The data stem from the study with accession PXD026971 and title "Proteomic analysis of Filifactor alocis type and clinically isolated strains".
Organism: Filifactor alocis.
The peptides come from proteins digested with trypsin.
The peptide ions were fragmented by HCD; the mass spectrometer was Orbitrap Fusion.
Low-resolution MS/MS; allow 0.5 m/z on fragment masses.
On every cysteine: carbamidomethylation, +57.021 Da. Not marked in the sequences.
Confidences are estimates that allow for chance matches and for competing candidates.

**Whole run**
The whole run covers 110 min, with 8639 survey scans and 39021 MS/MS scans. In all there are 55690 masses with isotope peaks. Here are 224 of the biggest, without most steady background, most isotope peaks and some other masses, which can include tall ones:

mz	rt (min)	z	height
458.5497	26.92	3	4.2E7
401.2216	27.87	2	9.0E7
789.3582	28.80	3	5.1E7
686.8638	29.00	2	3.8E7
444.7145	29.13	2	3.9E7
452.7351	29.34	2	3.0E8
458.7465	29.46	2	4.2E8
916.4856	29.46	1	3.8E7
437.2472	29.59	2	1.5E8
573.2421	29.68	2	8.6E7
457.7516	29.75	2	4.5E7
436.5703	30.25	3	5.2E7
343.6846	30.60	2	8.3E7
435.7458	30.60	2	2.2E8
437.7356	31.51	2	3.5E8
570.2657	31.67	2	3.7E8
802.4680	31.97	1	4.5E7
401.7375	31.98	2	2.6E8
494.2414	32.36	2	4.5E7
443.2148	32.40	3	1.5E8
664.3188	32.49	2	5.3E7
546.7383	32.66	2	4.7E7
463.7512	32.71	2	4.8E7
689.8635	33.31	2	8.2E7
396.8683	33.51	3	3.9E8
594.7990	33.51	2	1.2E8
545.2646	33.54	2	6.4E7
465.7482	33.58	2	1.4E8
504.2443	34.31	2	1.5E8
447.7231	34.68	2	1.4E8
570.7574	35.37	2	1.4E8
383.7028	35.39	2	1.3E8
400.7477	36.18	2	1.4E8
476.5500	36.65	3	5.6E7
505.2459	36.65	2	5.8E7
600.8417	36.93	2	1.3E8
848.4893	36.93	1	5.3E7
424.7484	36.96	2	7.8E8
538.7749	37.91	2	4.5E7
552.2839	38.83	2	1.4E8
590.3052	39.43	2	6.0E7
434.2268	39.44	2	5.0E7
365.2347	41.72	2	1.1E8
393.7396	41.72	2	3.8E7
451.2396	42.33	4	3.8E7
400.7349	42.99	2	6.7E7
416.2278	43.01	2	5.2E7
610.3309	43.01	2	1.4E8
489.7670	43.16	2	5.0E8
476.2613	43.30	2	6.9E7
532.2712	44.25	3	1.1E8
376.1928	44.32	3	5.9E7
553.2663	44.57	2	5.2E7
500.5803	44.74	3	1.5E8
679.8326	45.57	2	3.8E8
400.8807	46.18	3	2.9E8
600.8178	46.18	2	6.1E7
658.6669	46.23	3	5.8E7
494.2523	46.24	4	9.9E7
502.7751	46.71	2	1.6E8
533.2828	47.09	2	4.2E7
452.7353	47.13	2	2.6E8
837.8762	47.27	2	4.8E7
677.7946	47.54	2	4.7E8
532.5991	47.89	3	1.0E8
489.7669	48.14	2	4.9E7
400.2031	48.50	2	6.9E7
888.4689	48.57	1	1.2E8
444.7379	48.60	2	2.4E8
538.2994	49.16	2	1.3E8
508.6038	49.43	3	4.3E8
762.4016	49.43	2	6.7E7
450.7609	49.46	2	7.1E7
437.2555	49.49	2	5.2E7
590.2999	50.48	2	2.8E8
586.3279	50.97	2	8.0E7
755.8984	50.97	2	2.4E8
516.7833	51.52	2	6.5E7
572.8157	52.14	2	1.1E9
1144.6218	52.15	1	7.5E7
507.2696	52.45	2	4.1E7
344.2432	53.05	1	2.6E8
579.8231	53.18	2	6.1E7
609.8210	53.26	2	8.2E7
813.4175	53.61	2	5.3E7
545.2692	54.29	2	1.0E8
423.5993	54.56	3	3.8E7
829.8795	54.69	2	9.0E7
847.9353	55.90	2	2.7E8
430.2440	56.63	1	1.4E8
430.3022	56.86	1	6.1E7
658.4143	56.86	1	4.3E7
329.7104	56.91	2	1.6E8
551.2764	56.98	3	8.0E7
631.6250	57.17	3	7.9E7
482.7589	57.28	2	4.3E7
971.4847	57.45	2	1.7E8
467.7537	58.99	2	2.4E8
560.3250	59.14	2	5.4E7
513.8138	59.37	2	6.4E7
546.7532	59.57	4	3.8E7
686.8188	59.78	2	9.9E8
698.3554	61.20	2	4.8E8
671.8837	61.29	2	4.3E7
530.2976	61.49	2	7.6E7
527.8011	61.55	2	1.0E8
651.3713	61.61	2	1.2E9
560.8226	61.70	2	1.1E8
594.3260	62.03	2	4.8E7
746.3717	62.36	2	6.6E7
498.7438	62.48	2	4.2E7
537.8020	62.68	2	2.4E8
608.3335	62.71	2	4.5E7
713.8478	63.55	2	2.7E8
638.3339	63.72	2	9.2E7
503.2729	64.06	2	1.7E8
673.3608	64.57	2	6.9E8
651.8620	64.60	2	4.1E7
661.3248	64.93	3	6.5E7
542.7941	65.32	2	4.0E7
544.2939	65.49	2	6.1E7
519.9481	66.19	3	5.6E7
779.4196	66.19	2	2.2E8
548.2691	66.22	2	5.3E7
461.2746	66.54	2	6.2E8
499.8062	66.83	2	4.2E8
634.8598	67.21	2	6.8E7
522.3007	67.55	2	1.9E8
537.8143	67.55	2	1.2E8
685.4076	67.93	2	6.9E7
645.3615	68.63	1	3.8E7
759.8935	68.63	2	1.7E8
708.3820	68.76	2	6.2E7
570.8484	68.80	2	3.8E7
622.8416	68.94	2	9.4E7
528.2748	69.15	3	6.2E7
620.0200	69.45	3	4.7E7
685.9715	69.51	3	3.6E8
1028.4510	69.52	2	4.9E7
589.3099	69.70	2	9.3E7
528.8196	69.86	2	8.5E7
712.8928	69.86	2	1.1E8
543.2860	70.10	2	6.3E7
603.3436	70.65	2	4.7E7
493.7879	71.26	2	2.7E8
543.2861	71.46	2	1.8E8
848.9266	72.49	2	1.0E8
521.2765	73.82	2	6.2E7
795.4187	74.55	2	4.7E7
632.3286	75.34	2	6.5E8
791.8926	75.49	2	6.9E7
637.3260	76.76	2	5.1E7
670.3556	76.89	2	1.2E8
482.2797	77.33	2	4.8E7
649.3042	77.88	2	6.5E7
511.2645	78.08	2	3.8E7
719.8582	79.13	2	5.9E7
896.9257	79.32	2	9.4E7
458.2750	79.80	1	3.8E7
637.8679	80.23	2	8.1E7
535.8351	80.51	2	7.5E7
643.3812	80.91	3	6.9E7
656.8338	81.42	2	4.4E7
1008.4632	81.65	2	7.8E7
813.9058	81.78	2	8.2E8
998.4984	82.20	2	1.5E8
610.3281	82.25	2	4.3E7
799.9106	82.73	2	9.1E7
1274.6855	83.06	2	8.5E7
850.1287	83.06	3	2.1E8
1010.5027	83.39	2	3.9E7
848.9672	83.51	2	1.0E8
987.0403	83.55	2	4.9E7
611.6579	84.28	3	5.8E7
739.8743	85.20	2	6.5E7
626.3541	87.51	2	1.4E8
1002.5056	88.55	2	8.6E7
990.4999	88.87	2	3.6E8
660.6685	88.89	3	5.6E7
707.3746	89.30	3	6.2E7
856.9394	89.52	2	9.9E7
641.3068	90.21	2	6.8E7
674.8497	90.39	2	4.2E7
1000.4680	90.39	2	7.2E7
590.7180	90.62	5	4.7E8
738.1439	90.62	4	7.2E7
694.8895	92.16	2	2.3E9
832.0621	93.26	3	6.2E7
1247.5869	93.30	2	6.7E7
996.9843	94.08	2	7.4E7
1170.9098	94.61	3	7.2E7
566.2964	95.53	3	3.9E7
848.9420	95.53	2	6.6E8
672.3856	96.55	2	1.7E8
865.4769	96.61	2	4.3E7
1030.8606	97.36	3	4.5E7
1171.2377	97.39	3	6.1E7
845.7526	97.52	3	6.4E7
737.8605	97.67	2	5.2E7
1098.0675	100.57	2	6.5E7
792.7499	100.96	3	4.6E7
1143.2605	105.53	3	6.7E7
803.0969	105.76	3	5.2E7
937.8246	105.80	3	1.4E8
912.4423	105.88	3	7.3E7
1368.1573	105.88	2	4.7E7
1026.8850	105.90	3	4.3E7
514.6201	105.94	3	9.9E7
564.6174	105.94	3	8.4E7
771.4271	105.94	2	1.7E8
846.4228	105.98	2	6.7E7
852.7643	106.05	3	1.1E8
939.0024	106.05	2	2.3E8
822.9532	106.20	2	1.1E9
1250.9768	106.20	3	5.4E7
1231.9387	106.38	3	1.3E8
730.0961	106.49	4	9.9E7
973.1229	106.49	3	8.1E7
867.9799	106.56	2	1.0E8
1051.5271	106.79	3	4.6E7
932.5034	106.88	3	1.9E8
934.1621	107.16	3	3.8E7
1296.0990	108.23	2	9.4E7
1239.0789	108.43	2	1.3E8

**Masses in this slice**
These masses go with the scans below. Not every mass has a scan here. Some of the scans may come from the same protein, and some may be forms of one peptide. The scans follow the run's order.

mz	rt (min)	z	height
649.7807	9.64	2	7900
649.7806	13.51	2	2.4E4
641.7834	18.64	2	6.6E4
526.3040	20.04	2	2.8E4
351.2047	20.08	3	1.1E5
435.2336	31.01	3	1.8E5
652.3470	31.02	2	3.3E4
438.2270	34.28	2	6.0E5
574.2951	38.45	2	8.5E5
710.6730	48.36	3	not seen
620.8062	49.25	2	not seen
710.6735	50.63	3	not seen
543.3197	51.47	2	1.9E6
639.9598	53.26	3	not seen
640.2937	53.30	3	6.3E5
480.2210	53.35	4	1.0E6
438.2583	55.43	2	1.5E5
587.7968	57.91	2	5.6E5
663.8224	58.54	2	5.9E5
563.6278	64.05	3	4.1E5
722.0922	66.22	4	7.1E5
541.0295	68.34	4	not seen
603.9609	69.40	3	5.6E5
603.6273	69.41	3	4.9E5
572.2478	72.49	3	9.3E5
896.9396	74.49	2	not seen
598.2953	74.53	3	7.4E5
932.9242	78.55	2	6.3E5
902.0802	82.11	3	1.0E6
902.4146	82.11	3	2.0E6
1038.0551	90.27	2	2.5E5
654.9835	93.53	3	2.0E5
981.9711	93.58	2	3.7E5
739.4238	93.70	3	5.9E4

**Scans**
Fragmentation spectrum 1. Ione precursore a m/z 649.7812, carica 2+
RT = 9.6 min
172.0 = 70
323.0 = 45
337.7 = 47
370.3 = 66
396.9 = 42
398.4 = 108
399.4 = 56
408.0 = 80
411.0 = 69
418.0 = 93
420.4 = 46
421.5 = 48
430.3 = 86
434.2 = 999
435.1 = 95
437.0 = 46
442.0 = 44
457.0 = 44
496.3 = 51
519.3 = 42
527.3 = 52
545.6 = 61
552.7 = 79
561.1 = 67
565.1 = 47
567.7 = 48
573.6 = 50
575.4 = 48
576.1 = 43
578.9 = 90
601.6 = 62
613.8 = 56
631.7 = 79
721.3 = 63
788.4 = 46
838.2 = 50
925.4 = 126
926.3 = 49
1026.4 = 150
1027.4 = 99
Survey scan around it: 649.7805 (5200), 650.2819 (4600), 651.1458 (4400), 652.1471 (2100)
Top hit: NGTTSEQM[+15.9949]TADK
Certainty: very likely, 90%
Other candidates: none
Annotated peaks: 172.0 b2; 434.2 y4; 435.1 y4 13C; 925.4 y8; 926.3 y8 13C; 1026.4 y9; 1027.4 y9 13C

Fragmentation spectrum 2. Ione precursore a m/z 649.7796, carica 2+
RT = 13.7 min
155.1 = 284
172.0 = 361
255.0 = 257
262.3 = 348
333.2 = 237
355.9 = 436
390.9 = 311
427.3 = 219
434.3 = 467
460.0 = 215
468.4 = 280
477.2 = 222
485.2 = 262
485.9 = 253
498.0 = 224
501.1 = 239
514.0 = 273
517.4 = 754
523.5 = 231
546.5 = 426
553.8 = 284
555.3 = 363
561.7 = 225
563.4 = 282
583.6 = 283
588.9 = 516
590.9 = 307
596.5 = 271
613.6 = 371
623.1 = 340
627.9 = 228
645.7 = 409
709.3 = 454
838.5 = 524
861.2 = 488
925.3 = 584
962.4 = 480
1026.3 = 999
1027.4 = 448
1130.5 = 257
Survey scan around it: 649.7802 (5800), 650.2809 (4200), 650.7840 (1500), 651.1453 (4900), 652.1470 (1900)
The same precursor as scan 1, but 4 min later. Recurring here: that scan's b2, y4, y8 and y9.
Top hit: NGTTSEQM[+15.9949]TADK
Certainty: near certain, 99%
Other candidates: none
Annotated peaks: 155.1 b2-NH3; 172.0 b2; 255.0 b3-H2O; 262.3 y2; 333.2 y3; 434.3 y4; 514.0 y9++; 563.4 y5-H2O; 709.3 y6; 838.5 y7; 925.3 y8; 1026.3 y9; 1027.4 y9 13C

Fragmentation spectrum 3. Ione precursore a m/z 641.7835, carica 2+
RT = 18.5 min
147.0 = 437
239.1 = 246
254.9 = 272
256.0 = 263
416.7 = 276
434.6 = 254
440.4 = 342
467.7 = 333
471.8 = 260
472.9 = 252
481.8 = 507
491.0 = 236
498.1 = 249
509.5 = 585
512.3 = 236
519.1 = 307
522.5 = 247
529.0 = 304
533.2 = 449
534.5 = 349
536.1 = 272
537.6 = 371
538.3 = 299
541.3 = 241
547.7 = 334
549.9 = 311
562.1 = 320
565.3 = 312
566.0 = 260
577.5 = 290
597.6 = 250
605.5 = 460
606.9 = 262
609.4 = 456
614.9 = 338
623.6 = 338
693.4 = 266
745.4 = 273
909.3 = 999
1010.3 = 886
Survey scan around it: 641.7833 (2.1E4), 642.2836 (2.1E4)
Compared with scan 2, this peptide measures about 15.99 Da lighter. Moved by the same mass: that scan's y6 to 693.4, y8 to 909.3, y9 to 1010.3.
Top hit: NGTTSEQMTADK
Certainty: near certain, 99%
Other candidates: none
Annotated peaks: 147.0 y1; 254.9 b3-H2O; 565.3 y5; 693.4 y6; 909.3 y8; 1010.3 y9

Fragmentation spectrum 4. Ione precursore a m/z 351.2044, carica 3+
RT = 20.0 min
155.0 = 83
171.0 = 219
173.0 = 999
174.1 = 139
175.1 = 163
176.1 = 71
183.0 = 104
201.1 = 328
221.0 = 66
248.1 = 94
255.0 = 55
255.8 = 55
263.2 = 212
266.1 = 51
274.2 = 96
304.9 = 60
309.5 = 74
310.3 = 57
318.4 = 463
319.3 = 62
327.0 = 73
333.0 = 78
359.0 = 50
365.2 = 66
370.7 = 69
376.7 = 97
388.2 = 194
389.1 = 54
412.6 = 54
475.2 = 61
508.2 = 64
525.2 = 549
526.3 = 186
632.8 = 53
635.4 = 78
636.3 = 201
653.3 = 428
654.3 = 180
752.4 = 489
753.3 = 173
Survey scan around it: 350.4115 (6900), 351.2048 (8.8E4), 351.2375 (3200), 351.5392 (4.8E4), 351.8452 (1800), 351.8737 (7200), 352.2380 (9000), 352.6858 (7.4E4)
Top hit: VTVVQHNVR
Certainty: near certain, 99%
Other candidates: none
Annotated peaks: 173.0 a2; 175.1 y1; 183.0 b2-H2O; 201.1 b2; 263.2 y4++; 274.2 y2; 318.4 y8+++; 376.7 y6++; 388.2 y3; 389.1 y3 13C; 508.2 y4-NH3; 525.2 y4; 526.3 y4 13C; 636.3 a6 or y5-NH3; 653.3 y5; 654.3 y5 13C; 752.4 y6; 753.3 y6 13C

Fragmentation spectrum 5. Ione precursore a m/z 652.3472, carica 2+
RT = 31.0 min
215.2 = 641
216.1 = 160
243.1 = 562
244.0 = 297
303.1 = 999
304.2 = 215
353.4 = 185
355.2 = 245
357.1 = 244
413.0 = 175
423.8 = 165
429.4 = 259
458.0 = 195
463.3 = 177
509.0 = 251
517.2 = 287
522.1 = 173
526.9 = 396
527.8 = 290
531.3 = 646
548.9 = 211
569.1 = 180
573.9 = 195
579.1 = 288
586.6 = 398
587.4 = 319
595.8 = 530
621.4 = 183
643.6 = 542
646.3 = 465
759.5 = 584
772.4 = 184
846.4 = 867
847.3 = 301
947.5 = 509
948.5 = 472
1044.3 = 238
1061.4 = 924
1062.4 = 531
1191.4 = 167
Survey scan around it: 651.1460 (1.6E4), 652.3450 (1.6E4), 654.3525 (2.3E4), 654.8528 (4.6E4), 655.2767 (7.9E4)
Top hit: IENTSIEVDKR
Certainty: near certain, 99%
Other candidates: none
Annotated peaks: 215.2 a2; 243.1 b2; 303.1 y2; 357.1 b3; 423.8 y7++; 517.2 y4; 531.3 y9++; 595.8 y10++; 643.6 prec-H2O++; 646.3 y5; 759.5 y6; 846.4 y7; 847.3 y7 13C; 947.5 y8; 1061.4 y9; 1062.4 y9 13C

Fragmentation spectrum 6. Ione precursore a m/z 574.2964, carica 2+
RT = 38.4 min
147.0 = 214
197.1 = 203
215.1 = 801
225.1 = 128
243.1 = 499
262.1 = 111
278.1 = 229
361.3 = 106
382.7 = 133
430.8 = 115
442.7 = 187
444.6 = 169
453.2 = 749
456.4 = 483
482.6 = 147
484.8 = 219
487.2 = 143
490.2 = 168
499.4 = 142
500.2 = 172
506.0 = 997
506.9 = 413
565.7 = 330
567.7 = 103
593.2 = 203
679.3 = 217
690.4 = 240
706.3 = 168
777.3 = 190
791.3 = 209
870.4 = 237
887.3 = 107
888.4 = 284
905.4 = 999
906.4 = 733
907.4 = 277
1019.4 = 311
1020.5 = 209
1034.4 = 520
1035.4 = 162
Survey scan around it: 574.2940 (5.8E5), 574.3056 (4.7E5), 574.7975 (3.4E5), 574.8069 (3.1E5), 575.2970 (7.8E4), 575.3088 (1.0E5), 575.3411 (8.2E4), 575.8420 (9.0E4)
Against scan 5, this peptide measures about 156.10 Da lighter. Shared peaks include that scan's b2. Shifted by that mass: scan 5's y2 to 147.0 (y1 here), y4 to 361.3 (y3 here), y5 to 490.2 (y4 here), y7 to 690.4 (y6 here), y8 to 791.3 (y7 here).
Top hit: IENTSIEVDK
Certainty: near certain, 99%
Other candidates: none
Annotated peaks: 147.0 y1; 215.1 a2; 225.1 b2-H2O; 243.1 b2; 262.1 y2; 361.3 y3; 453.2 y8++; 490.2 y4; 565.7 prec-H2O++; 690.4 y6; 791.3 y7; 887.3 y8-H2O; 888.4 y8-NH3; 905.4 y8; 906.4 y8 13C; 1034.4 y9; 1035.4 y9 13C

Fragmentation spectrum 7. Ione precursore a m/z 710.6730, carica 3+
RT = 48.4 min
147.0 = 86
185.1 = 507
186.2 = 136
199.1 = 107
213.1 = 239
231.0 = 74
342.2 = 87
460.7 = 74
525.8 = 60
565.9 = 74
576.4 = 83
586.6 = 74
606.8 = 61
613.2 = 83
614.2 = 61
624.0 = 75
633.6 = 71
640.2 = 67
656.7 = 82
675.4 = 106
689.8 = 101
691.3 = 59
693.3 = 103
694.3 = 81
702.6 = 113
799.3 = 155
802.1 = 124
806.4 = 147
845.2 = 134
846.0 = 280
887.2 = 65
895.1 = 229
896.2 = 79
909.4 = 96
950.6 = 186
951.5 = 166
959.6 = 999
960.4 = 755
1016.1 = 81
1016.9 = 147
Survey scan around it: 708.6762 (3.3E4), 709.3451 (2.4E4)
Against scan 3, this peptide measures about 847.44 Da heavier. Recurring here: that scan's y1, y6 and y8.
Top hit: VIEVSYRN[+0.9840]GTTSEQMTADK
Certainty: very likely, 90%
Other candidates: none
Annotated peaks: 147.0 y1; 185.1 a2; 213.1 b2; 342.2 b3; 640.2 y17+++; 691.3 b6; 693.3 y6; 802.1 y14++; 845.2 y15++; 895.1 y16++; 909.4 y8; 950.6 y17-H2O++; 959.6 y17++; 1016.1 y18++

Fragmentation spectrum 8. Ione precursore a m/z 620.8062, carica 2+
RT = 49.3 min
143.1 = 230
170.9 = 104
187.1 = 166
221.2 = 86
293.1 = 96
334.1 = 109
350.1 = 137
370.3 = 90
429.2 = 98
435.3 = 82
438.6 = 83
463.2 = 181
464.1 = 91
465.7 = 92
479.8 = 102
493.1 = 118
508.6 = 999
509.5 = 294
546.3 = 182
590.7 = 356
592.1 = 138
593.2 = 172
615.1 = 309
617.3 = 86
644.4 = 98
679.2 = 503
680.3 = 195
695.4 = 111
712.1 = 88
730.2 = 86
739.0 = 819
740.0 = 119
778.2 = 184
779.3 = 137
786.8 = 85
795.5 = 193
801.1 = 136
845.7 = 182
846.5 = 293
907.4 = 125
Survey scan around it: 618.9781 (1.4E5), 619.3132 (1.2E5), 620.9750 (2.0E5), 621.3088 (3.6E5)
Top hit: LGYEVSVGM[+15.9949]NR
Certainty: likely, 80%
Other candidates: none of these [long shot, 20%]
Annotated peaks: 143.1 a2; 170.9 b2; 334.1 b3; 463.2 b4; 493.1 y4; 592.1 y5; 679.2 y6; 680.3 y6 13C; 778.2 y7; 907.4 y8

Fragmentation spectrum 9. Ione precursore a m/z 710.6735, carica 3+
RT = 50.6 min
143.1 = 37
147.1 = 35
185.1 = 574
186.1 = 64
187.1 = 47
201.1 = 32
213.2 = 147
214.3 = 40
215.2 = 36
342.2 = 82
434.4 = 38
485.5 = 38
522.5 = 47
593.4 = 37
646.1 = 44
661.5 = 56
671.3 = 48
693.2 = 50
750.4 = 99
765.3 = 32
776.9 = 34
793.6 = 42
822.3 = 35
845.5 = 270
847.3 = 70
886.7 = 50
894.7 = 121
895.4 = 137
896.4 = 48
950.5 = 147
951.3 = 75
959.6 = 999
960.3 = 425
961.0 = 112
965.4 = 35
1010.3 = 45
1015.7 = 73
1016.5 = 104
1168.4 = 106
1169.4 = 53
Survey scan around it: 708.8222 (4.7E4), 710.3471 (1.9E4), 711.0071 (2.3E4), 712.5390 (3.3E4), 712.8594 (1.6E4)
The same precursor as scan 7, but 2 min later. The peaks in common include scan 7's b2, b3, y1, y6, y15++, y16++, y17++ and y18++.
Top hit: VIEVSYRN[+0.9840]GTTSEQMTADK
Certainty: very likely, 90%
Other candidates: none
Annotated peaks: 147.1 y1; 185.1 a2; 213.2 b2; 342.2 b3; 693.2 y6; 822.3 y7; 845.5 y15++; 847.3 b7; 895.4 y16++; 950.5 y17-H2O++; 959.6 y17++; 1010.3 y9; 1015.7 y18++; 1168.4 y11; 1169.4 y11 13C

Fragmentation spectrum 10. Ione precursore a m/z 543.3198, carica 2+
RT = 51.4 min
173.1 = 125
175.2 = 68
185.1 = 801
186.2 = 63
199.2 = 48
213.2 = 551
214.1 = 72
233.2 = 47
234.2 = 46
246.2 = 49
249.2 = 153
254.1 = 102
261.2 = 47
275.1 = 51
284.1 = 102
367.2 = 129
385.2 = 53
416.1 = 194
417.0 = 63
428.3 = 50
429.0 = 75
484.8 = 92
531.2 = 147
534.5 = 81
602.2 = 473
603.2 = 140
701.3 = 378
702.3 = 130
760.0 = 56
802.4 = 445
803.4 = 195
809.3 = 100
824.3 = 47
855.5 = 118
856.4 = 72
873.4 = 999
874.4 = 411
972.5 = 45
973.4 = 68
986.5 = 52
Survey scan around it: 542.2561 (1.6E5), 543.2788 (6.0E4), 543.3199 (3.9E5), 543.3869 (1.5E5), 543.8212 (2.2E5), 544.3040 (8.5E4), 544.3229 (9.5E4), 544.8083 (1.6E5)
Top hit: VLATVADQIR
Certainty: near certain, 99%
Other candidates: none
Annotated peaks: 175.2 y1; 185.1 a2; 213.2 b2; 284.1 b3; 367.2 b4-H2O; 385.2 b4; 416.1 y3; 417.0 y3 13C; 428.3 y8-H2O++; 484.8 y9-H2O++; 531.2 y4; 534.5 prec-H2O++; 602.2 y5; 603.2 y5 13C; 701.3 y6; 702.3 y6 13C; 802.4 y7; 803.4 y7 13C; 855.5 y8-H2O; 873.4 y8; 874.4 y8 13C; 986.5 y9

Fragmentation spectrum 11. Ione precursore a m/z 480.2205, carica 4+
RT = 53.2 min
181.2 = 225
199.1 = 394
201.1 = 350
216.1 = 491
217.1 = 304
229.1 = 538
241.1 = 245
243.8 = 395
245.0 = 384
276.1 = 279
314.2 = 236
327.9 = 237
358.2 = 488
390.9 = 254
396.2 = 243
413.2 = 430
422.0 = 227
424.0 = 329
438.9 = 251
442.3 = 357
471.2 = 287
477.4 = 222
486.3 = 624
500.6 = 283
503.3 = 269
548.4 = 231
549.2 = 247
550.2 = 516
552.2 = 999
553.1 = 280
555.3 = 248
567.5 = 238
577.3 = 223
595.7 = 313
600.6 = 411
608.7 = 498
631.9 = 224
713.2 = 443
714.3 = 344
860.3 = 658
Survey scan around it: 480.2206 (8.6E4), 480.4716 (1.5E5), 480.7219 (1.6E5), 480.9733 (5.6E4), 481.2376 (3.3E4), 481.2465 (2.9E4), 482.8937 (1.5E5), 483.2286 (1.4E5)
Top hit: IDESQELNEFYHHEK
Certainty: near certain, 99%
Other candidates: none
Annotated peaks: 201.1 a2; 229.1 b2; 276.1 y2; 358.2 b3; 396.2 y3-NH3; 413.2 y3; 548.4 b13+++; 550.2 y4; 552.2 y8++; 555.3 b5-H2O; 608.7 y9++; 713.2 y5; 860.3 y6

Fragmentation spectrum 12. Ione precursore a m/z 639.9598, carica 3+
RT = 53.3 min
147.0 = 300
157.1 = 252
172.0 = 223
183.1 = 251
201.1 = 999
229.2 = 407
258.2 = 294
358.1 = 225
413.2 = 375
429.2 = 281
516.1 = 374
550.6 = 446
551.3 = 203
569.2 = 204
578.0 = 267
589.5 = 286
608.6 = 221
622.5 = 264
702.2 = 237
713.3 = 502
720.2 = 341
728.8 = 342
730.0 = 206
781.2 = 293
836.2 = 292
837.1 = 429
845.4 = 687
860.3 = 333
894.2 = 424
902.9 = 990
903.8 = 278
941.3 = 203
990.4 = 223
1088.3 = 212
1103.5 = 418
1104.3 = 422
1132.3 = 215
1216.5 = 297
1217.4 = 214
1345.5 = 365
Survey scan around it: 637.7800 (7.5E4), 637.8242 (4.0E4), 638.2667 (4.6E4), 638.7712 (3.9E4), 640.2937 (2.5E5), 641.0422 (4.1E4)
The same neutral mass as scan 11, at another charge and at about the same time. Shared peaks include scan 11's b3, y3, y5, y6 and y9++.
Top hit: IDESQELNEFYHHEK
Certainty: near certain, 99%
Other candidates: none
Annotated peaks: 147.0 y1; 201.1 a2; 258.2 y2-H2O; 358.1 b3; 413.2 y3; 608.6 y9++; 702.2 b6; 713.3 y5; 781.2 y12++; 836.2 y13-H2O++; 845.4 y13++; 860.3 y6; 902.9 y14++; 1103.5 y8; 1216.5 y9; 1217.4 y9 13C; 1345.5 y10

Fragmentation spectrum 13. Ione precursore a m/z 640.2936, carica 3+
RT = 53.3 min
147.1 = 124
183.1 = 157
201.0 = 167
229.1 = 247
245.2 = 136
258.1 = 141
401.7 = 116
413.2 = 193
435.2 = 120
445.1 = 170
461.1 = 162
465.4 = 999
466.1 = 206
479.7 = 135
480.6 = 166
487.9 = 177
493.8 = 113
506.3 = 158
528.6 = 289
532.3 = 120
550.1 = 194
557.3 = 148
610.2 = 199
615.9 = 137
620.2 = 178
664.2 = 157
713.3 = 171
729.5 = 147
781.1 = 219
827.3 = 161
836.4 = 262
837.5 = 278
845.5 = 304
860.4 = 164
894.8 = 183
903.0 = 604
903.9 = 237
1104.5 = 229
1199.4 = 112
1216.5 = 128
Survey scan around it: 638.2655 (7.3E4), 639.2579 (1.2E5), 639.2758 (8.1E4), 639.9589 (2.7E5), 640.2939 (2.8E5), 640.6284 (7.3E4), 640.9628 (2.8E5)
Top hit: IDESQELNEFYHHEK via the M+1 peak
Certainty: near certain, 99%
Other candidates: none
Annotated peaks: 147.1 y1; 201.0 a2; 229.1 b2; 258.1 y2-H2O; 413.2 y3; 445.1 b4; 465.4 b8++; 532.3 y4-H2O; 550.1 y4; 664.2 y10-H2O++; 713.3 y5; 781.1 y12++; 836.4 y13-H2O++; 845.5 y13++; 860.4 y6; 903.0 y14++; 1216.5 y9

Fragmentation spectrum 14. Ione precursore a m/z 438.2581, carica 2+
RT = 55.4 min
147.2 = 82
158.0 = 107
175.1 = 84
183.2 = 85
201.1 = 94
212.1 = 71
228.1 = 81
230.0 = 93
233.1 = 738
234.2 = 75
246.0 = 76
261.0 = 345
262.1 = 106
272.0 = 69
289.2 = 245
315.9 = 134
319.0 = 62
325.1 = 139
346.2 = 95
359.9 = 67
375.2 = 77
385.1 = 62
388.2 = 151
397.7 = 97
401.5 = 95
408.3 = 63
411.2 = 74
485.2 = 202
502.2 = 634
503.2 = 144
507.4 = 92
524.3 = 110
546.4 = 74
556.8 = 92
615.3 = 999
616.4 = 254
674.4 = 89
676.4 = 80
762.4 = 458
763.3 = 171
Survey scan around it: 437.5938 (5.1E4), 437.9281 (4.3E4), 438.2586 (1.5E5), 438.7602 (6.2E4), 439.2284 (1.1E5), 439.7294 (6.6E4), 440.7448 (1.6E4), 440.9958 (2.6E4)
Top hit: IFINVGGR
Certainty: very likely, 95%
Other candidates: none
Annotated peaks: 158.0 y1-NH3; 175.1 y1; 233.1 a2; 261.0 b2; 272.0 y3-NH3; 289.2 y3; 346.2 a3; 388.2 y4; 502.2 y5; 503.2 y5 13C; 615.3 y6; 616.4 y6 13C; 762.4 y7; 763.3 y7 13C

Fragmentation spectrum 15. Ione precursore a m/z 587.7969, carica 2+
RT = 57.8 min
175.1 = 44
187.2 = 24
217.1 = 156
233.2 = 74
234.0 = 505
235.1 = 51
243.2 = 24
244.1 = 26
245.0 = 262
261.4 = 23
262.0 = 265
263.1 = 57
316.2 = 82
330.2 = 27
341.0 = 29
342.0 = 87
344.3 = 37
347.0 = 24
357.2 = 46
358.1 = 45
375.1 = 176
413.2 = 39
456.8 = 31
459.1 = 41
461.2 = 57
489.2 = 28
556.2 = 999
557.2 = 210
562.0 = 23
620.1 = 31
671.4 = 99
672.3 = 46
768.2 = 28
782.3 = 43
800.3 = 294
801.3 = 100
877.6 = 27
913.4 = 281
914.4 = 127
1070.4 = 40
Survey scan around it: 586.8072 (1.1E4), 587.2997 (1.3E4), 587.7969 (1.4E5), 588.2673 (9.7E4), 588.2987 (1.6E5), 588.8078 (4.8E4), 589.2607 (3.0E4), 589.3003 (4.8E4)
Top hit: NFIEDPGLNR
Certainty: near certain, 99%
Other candidates: none
Annotated peaks: 175.1 y1; 234.0 a2; 244.1 b2-H2O; 245.0 b2-NH3; 262.0 b2; 357.2 b3-H2O; 375.1 b3; 459.1 y4; 556.2 y5; 557.2 y5 13C; 671.4 y6; 672.3 y6 13C; 782.3 y7-H2O; 800.3 y7; 801.3 y7 13C; 913.4 y8; 914.4 y8 13C

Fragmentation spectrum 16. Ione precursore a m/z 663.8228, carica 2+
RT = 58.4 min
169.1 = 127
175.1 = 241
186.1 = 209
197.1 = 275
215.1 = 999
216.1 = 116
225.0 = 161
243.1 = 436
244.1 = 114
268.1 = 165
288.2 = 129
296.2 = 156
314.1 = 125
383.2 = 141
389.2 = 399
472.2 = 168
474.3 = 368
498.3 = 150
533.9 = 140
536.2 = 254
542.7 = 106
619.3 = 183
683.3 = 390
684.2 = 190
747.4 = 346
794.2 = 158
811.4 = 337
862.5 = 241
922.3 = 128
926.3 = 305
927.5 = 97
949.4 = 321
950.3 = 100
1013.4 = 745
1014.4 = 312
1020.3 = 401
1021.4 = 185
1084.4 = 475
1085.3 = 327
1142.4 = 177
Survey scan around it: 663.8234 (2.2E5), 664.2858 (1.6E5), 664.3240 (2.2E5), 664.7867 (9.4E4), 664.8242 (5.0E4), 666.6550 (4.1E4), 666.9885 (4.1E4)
Top hit: ELASDQFM[+15.9949]TLR
Certainty: near certain, 99%
Other candidates: none
Annotated peaks: 175.1 y1; 215.1 a2; 225.0 b2-H2O; 243.1 b2; 288.2 y2; 296.2 b3-H2O; 314.1 b3; 383.2 b4-H2O; 389.2 y3; 536.2 y4; 542.7 y9++; 683.3 y5; 684.2 y5 13C; 811.4 y6; 926.3 y7; 927.5 y7 13C; 1013.4 y8; 1014.4 y8 13C; 1084.4 y9; 1085.3 y9 13C

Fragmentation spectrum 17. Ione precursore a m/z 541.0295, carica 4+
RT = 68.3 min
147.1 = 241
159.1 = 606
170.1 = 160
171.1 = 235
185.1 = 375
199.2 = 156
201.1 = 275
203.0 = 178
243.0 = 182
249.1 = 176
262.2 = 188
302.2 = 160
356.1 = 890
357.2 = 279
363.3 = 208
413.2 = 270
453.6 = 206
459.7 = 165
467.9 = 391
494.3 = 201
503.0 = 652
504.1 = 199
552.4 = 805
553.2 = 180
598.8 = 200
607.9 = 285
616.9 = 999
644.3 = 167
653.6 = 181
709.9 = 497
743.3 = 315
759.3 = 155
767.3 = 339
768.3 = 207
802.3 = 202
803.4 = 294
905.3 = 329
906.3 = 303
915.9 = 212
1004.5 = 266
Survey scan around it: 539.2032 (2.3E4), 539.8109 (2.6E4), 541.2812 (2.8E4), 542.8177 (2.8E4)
Top hit: TTKPTVDWEVVSDRVWDK
Certainty: near certain, 99%
Other candidates: none
Annotated peaks: 147.1 y1; 159.1 imm W; 185.1 b2-H2O; 203.0 b2; 262.2 y2; 503.0 y8++; 552.4 y9++; 607.9 y10-H2O++; 616.9 y10++; 709.9 y11++; 743.3 b7; 767.3 y12++; 905.3 y7; 915.9 y15++; 1004.5 y8

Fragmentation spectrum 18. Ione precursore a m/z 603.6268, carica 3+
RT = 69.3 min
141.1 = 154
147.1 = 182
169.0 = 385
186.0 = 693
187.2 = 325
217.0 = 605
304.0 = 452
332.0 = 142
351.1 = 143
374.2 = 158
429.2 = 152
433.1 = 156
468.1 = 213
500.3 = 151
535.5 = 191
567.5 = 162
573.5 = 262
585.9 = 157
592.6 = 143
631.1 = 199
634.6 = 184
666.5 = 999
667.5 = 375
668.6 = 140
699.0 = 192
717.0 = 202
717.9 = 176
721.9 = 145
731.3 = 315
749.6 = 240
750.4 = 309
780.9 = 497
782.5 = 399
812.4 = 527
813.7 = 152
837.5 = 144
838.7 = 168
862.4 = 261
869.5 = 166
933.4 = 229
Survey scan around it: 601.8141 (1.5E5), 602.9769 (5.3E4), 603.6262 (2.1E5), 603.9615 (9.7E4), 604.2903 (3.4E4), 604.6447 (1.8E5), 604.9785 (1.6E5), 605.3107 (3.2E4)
Top hit: ANYEADIVAHNLFM[+15.9949]GK
Certainty: near certain, 99%
Other candidates: none
Annotated peaks: 147.1 y1; 169.0 b2-NH3; 186.0 b2; 351.1 y3; 573.5 y10++; 631.1 y11++; 666.5 y12++; 731.3 y13++; 812.4 y14++; 862.4 y7; 869.5 y15++; 933.4 y8

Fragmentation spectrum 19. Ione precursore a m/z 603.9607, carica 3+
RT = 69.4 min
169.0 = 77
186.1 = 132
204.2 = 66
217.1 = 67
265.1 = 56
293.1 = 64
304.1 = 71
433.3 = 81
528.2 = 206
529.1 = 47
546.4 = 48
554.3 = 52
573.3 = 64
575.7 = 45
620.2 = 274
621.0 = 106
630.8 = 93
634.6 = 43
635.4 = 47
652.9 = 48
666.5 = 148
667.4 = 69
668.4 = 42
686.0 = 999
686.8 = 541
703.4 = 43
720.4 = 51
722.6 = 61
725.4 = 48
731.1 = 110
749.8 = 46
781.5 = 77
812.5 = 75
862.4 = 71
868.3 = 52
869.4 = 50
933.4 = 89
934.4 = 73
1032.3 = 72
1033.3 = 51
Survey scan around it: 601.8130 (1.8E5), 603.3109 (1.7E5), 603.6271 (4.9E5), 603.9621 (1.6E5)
Top hit: ANYEADIVAHNLFM[+15.9949]GK via the M+1 peak
Certainty: near certain, 99%
Other candidates: none
Annotated peaks: 169.0 b2-NH3; 186.1 b2; 204.2 y2; 573.3 y10++; 630.8 y11++; 666.5 y12++; 725.4 y6; 731.1 y13++; 812.5 y14++; 862.4 y7; 933.4 y8; 1032.3 y9; 1033.3 y9 13C

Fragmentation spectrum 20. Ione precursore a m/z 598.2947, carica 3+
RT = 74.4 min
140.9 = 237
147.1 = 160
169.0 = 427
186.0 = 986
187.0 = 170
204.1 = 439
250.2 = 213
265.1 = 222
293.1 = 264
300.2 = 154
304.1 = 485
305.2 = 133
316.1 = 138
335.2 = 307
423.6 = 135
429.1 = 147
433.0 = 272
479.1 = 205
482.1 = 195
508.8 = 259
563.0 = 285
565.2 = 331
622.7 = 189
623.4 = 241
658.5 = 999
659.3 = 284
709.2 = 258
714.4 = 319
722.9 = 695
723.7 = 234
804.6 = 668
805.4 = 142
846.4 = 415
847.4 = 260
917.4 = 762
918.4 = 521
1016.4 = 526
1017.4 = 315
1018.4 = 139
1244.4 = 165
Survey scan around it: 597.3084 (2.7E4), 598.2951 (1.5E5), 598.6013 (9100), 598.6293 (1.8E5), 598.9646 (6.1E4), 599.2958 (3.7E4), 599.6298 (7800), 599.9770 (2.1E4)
Compared with scan 18, this peptide measures about 16.00 Da lighter. The peaks in common include scan 18's b2 and y1. Moved by the same mass, divided by the ion's charge: scan 18's y3 to 335.2, y7 to 846.4, y8 to 917.4, y10++ to 565.2, y11++ to 622.7.
Top hit: ANYEADIVAHNLFMGK
Certainty: near certain, 99%
Other candidates: none
Annotated peaks: 147.1 y1; 169.0 b2-NH3; 186.0 b2; 204.1 y2; 335.2 y3; 423.6 y7++; 482.1 y4; 508.8 y9++; 565.2 y10++; 622.7 y11++; 658.5 y12++; 709.2 y6; 722.9 y13++; 804.6 y14++; 846.4 y7; 847.4 y7 13C; 917.4 y8; 918.4 y8 13C; 1016.4 y9; 1017.4 y9 13C; 1244.4 y11

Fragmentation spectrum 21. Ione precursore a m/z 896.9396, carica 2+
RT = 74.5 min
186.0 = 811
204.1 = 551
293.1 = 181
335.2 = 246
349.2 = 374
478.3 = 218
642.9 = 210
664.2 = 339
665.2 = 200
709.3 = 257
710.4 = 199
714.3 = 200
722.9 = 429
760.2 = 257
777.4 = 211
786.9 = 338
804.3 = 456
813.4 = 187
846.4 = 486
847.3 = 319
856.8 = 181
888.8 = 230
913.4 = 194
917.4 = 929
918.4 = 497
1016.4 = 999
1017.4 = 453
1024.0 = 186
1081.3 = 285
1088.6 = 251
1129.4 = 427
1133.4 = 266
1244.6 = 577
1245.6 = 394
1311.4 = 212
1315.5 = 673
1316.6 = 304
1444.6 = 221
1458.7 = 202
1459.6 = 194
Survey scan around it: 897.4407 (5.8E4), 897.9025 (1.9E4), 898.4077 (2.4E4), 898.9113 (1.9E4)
Same neutral mass as scan 20, at another charge and at about the same time. The peaks in common include that scan's y3, y6, y7, y8, y9, y11, y13++ and y14++.
Top hit: ANYEADIVAHNLFMGK
Certainty: near certain, 99%
Other candidates: none
Annotated peaks: 186.0 b2; 204.1 y2; 335.2 y3; 349.2 b3; 478.3 b4; 664.2 b6; 709.3 y6; 722.9 y13++; 760.2 b7-NH3; 777.4 b7; 804.3 y14++; 846.4 y7; 847.3 y7 13C; 917.4 y8; 918.4 y8 13C; 1016.4 y9; 1017.4 y9 13C; 1129.4 y10; 1244.6 y11; 1245.6 y11 13C; 1311.4 b12; 1315.5 y12; 1316.6 y12 13C; 1444.6 y13; 1458.7 b13; 1459.6 b13 13C

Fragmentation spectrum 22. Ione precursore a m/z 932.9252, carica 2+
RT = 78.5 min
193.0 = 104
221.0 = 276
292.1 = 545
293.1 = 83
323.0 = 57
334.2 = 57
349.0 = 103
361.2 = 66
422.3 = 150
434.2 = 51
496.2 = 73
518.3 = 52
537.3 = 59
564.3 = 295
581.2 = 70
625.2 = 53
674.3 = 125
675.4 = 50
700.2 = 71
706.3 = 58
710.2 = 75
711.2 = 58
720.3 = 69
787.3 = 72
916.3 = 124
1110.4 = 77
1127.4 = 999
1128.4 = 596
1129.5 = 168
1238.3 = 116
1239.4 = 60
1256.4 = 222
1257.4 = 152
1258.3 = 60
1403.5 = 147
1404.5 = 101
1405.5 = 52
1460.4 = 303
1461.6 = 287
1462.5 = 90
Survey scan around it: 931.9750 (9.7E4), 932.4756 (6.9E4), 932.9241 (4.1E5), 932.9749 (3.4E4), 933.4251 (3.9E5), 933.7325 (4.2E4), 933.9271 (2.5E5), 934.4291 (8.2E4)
Top hit: GYALGFEPNSEYDGFAK
Certainty: near certain, 99%
Other candidates: none
Annotated peaks: 193.0 a2; 221.0 b2; 292.1 b3; 422.3 y4; 434.2 a5; 537.3 y5; 564.3 y10++; 581.2 a6; 700.2 y6; 710.2 a7; 720.3 b7-H2O; 787.3 y14++; 916.3 y8; 1110.4 y10-NH3; 1127.4 y10; 1128.4 y10 13C; 1238.3 y11-H2O; 1256.4 y11; 1257.4 y11 13C; 1403.5 y12; 1404.5 y12 13C; 1460.4 y13; 1461.6 y13 13C

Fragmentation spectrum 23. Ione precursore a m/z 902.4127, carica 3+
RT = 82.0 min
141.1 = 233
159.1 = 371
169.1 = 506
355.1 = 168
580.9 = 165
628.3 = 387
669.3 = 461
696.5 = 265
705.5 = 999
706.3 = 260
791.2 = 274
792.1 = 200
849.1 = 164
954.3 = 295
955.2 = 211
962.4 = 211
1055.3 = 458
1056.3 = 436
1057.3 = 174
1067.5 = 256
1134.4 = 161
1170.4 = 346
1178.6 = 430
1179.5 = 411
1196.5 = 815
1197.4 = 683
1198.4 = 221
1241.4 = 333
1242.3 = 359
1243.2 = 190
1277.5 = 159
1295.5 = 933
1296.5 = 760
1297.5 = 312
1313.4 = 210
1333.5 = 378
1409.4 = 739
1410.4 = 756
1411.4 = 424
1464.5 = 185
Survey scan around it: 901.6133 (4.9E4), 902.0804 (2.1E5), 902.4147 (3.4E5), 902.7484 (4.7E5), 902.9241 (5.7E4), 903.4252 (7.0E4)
Top hit: ETMVAHPTLSEVPAWTYYHVDEE via the M+1 peak
Certainty: very likely, 90%
Other candidates: none
Annotated peaks: 159.1 imm W; 628.3 y5; 669.3 b6; 696.5 y11-H2O++ or b13++; 705.5 y11++; 791.2 y6; 954.3 y7; 955.2 y7 13C; 962.4 b9-H2O; 1055.3 y8; 1067.5 b10; 1196.5 b11; 1197.4 b11 13C; 1241.4 y9; 1277.5 b12-H2O; 1295.5 b12; 1296.5 b12 13C; 1409.4 y11; 1410.4 y11 13C

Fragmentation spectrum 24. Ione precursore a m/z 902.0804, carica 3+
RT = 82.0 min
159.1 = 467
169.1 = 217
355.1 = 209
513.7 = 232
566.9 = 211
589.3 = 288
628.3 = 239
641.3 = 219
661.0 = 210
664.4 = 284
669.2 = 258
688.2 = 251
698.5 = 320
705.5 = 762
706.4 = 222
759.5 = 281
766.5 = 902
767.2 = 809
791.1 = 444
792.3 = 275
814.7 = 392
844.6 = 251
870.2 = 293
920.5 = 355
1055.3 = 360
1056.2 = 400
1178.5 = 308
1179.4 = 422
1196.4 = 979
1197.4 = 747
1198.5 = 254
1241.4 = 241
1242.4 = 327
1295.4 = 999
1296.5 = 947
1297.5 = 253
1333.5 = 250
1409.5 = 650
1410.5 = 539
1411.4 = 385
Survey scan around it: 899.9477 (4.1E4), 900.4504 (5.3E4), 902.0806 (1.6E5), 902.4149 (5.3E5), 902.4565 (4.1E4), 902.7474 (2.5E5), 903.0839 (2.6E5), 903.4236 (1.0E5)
Top hit: ETMVAHPTLSEVPAWTYYHVDEE
Certainty: very likely, 90%
Other candidates: none
Annotated peaks: 159.1 imm W; 628.3 y5; 669.2 b6; 688.2 b13-H2O++ or b13-NH3++; 705.5 y11++; 791.1 y6; 792.3 y6 13C; 1055.3 y8; 1196.4 b11; 1197.4 b11 13C; 1241.4 y9; 1295.4 b12; 1296.5 b12 13C; 1409.5 y11; 1410.5 y11 13C

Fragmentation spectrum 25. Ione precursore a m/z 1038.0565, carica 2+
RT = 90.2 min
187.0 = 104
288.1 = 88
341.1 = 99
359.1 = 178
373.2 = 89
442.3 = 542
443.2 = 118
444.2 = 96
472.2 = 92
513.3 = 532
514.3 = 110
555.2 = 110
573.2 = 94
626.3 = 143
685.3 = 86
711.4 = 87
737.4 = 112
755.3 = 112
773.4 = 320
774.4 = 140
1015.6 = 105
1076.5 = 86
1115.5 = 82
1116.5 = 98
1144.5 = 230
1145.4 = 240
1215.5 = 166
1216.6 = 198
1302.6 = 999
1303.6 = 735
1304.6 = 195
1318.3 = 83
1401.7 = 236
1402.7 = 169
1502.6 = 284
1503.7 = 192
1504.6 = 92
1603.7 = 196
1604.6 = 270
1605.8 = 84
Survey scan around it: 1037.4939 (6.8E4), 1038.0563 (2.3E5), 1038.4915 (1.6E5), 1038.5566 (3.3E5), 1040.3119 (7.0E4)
Top hit: ATGEITTVSAEEIFIAPGIR
Certainty: near certain, 99%
Other candidates: none
Annotated peaks: 288.1 y2; 341.1 b4-H2O; 359.1 b4; 442.3 y4; 443.2 y4 13C; 472.2 b5; 513.3 y5; 514.3 y5 13C; 555.2 b6-H2O; 573.2 b6; 626.3 y6; 755.3 b8-H2O; 773.4 y7 or b8; 1015.6 y9; 1144.5 y10; 1215.5 y11; 1302.6 y12 or b13; 1401.7 y13; 1402.7 y13 13C; 1502.6 y14; 1503.7 y14 13C; 1603.7 y15

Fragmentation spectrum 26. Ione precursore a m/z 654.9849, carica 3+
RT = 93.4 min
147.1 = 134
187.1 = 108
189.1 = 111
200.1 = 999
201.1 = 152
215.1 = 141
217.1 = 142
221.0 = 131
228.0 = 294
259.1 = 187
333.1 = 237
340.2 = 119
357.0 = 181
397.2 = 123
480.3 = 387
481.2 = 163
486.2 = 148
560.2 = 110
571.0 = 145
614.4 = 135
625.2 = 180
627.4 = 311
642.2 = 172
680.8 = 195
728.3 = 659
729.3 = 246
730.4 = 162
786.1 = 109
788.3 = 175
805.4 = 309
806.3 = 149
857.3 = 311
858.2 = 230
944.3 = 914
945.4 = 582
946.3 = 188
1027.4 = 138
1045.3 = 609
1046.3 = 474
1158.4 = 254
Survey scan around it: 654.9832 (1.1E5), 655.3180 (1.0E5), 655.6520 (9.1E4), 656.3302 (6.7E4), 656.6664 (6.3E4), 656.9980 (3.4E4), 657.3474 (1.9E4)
Top hit: NLEEVGYLTSETFFGEK
Certainty: near certain, 99%
Other candidates: none
Annotated peaks: 147.1 y1; 200.1 a2; 228.0 b2; 259.1 y2-NH3; 333.1 y3; 357.0 b3; 480.3 y4; 481.2 y4 13C; 486.2 b4; 625.2 b6-NH3; 627.4 y5; 642.2 b6; 680.8 y12-H2O++; 728.3 y6; 729.3 y6 13C; 788.3 b7-NH3; 805.4 b7; 806.3 b7 13C; 857.3 y7; 944.3 y8; 945.4 y8 13C; 1027.4 y9-H2O; 1045.3 y9; 1046.3 y9 13C; 1158.4 y10

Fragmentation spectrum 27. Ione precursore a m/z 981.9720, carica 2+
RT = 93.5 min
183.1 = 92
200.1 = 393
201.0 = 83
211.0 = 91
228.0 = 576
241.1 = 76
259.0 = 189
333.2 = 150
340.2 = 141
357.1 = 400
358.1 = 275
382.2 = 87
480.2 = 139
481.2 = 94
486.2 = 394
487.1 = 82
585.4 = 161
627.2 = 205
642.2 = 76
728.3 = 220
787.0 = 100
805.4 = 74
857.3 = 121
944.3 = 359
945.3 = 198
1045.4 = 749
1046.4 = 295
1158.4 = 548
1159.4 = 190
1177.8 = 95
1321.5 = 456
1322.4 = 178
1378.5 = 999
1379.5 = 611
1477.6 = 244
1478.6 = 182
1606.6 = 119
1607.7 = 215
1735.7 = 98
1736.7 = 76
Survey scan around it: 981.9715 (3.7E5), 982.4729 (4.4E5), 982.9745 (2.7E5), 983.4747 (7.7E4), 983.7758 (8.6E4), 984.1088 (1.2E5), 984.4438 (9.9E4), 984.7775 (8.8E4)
The same neutral mass as scan 26, at another charge and at about the same time. Shared peaks include that scan's y3, y4, y5, y6, y7, y8, y9 and y10.
Top hit: NLEEVGYLTSETFFGEK
Certainty: near certain, 99%
Other candidates: none
Annotated peaks: 200.1 a2; 211.0 b2-NH3; 228.0 b2; 259.0 y2-NH3; 333.2 y3; 340.2 b3-NH3; 357.1 b3; 480.2 y4; 486.2 b4; 487.1 b4 13C; 585.4 b5; 627.2 y5; 642.2 b6; 728.3 y6; 805.4 b7; 857.3 y7; 944.3 y8; 945.3 y8 13C; 1045.4 y9; 1046.4 y9 13C; 1158.4 y10; 1159.4 y10 13C; 1321.5 y11; 1322.4 y11 13C; 1378.5 y12; 1379.5 y12 13C; 1477.6 y13; 1478.6 y13 13C; 1606.6 y14; 1735.7 y15; 1736.7 y15 13C

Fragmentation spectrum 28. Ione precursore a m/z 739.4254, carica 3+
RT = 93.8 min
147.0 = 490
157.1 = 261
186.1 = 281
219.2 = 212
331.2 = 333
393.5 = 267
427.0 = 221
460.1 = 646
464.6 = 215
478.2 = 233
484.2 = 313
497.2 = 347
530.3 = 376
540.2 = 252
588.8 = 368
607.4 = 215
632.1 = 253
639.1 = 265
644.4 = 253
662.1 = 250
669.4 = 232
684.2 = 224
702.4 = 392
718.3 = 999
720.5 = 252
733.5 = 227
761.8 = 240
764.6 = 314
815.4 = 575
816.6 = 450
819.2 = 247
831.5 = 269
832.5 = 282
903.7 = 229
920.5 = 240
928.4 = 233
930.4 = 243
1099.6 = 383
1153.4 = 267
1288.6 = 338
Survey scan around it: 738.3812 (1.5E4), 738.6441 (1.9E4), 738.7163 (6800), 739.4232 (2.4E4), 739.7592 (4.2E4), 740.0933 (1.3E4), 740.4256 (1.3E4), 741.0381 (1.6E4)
Top hit: KYDVIVIGTGAGNIILEEALK
Certainty: very likely, 90%
Other candidates: none
Annotated peaks: 147.0 y1; 331.2 y3; 460.1 y4; 464.6 y8++; 478.2 a4; 702.4 y6; 718.3 b6; 733.5 prec-H2O+++; 815.4 y7; 831.5 b7; 928.4 y8; 1099.6 y10; 1288.6 b13

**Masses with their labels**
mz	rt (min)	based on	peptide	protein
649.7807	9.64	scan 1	NGTTSEQM[+15.9949]TADK	Pyridine nucleotide-disulfide oxidoreductase (D6GPH8)
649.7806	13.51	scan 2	NGTTSEQM[+15.9949]TADK	Pyridine nucleotide-disulfide oxidoreductase (D6GPH8)
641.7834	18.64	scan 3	NGTTSEQMTADK	Pyridine nucleotide-disulfide oxidoreductase (D6GPH8)
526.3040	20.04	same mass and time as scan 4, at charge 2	VTVVQHNVR	Pyridine nucleotide-disulfide oxidoreductase (D6GPH8)
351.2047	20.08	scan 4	VTVVQHNVR	Pyridine nucleotide-disulfide oxidoreductase (D6GPH8)
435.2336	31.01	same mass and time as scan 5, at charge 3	IENTSIEVDKR	Pyridine nucleotide-disulfide oxidoreductase (D6GPH8)
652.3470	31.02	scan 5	IENTSIEVDKR	Pyridine nucleotide-disulfide oxidoreductase (D6GPH8)
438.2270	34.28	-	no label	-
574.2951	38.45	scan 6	IENTSIEVDK	Pyridine nucleotide-disulfide oxidoreductase (D6GPH8)
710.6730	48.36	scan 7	VIEVSYRN[+0.9840]GTTSEQMTADK	Pyridine nucleotide-disulfide oxidoreductase (D6GPH8)
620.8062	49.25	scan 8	LGYEVSVGM[+15.9949]NR (uncertain)	Pyridine nucleotide-disulfide oxidoreductase (D6GPH8), if the peptide is right
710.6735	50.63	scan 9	VIEVSYRN[+0.9840]GTTSEQMTADK	Pyridine nucleotide-disulfide oxidoreductase (D6GPH8)
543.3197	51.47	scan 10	VLATVADQIR	Pyridine nucleotide-disulfide oxidoreductase (D6GPH8)
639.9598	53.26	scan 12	IDESQELNEFYHHEK	Pyridine nucleotide-disulfide oxidoreductase (D6GPH8)
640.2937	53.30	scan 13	IDESQELNEFYHHEK via the M+1 peak	Pyridine nucleotide-disulfide oxidoreductase (D6GPH8)
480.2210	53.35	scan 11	IDESQELNEFYHHEK	Pyridine nucleotide-disulfide oxidoreductase (D6GPH8)
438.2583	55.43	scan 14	IFINVGGR	Pyridine nucleotide-disulfide oxidoreductase (D6GPH8)
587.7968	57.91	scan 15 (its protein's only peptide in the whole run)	NFIEDPGLNR	Permease (D6GS90) (rests on one peptide)
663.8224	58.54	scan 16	ELASDQFM[+15.9949]TLR	Pyridine nucleotide-disulfide oxidoreductase (D6GPH8)
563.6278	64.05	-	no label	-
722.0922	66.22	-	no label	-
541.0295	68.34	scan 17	TTKPTVDWEVVSDRVWDK	Pyridine nucleotide-disulfide oxidoreductase (D6GPH8)
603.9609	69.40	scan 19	ANYEADIVAHNLFM[+15.9949]GK via the M+1 peak	Pyridine nucleotide-disulfide oxidoreductase (D6GPH8)
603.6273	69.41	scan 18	ANYEADIVAHNLFM[+15.9949]GK	Pyridine nucleotide-disulfide oxidoreductase (D6GPH8)
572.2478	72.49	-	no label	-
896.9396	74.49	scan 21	ANYEADIVAHNLFMGK	Pyridine nucleotide-disulfide oxidoreductase (D6GPH8)
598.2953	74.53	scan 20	ANYEADIVAHNLFMGK	Pyridine nucleotide-disulfide oxidoreductase (D6GPH8)
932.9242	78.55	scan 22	GYALGFEPNSEYDGFAK	Pyridine nucleotide-disulfide oxidoreductase (D6GPH8)
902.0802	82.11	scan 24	ETMVAHPTLSEVPAWTYYHVDEE	Pyridine nucleotide-disulfide oxidoreductase (D6GPH8)
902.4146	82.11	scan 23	ETMVAHPTLSEVPAWTYYHVDEE via the M+1 peak	Pyridine nucleotide-disulfide oxidoreductase (D6GPH8)
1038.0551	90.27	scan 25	ATGEITTVSAEEIFIAPGIR	Pyridine nucleotide-disulfide oxidoreductase (D6GPH8)
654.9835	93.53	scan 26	NLEEVGYLTSETFFGEK	Pyridine nucleotide-disulfide oxidoreductase (D6GPH8)
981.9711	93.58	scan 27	NLEEVGYLTSETFFGEK	Pyridine nucleotide-disulfide oxidoreductase (D6GPH8)
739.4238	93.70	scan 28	KYDVIVIGTGAGNIILEEALK	Pyridine nucleotide-disulfide oxidoreductase (D6GPH8)

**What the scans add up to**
- Scans 1, 2, 3, 4, 5, 6, 7, 9, 10, 11, 12, 13, 14, 16, 17, 18, 19, 20, 21, 22, 23, 24, 25, 26, 27 and 28: 16 peptides of Pyridine nucleotide-disulfide oxidoreductase (HMPREF0389_00598, D6GPH8). These scans cover residues 3-23, 50-59, 71-103, 119-145, 153-169, 201-209, 257-276, 284-294, 326-341, 394-410 and 471-504 of its 504 residues. Scan 8 may belong here too.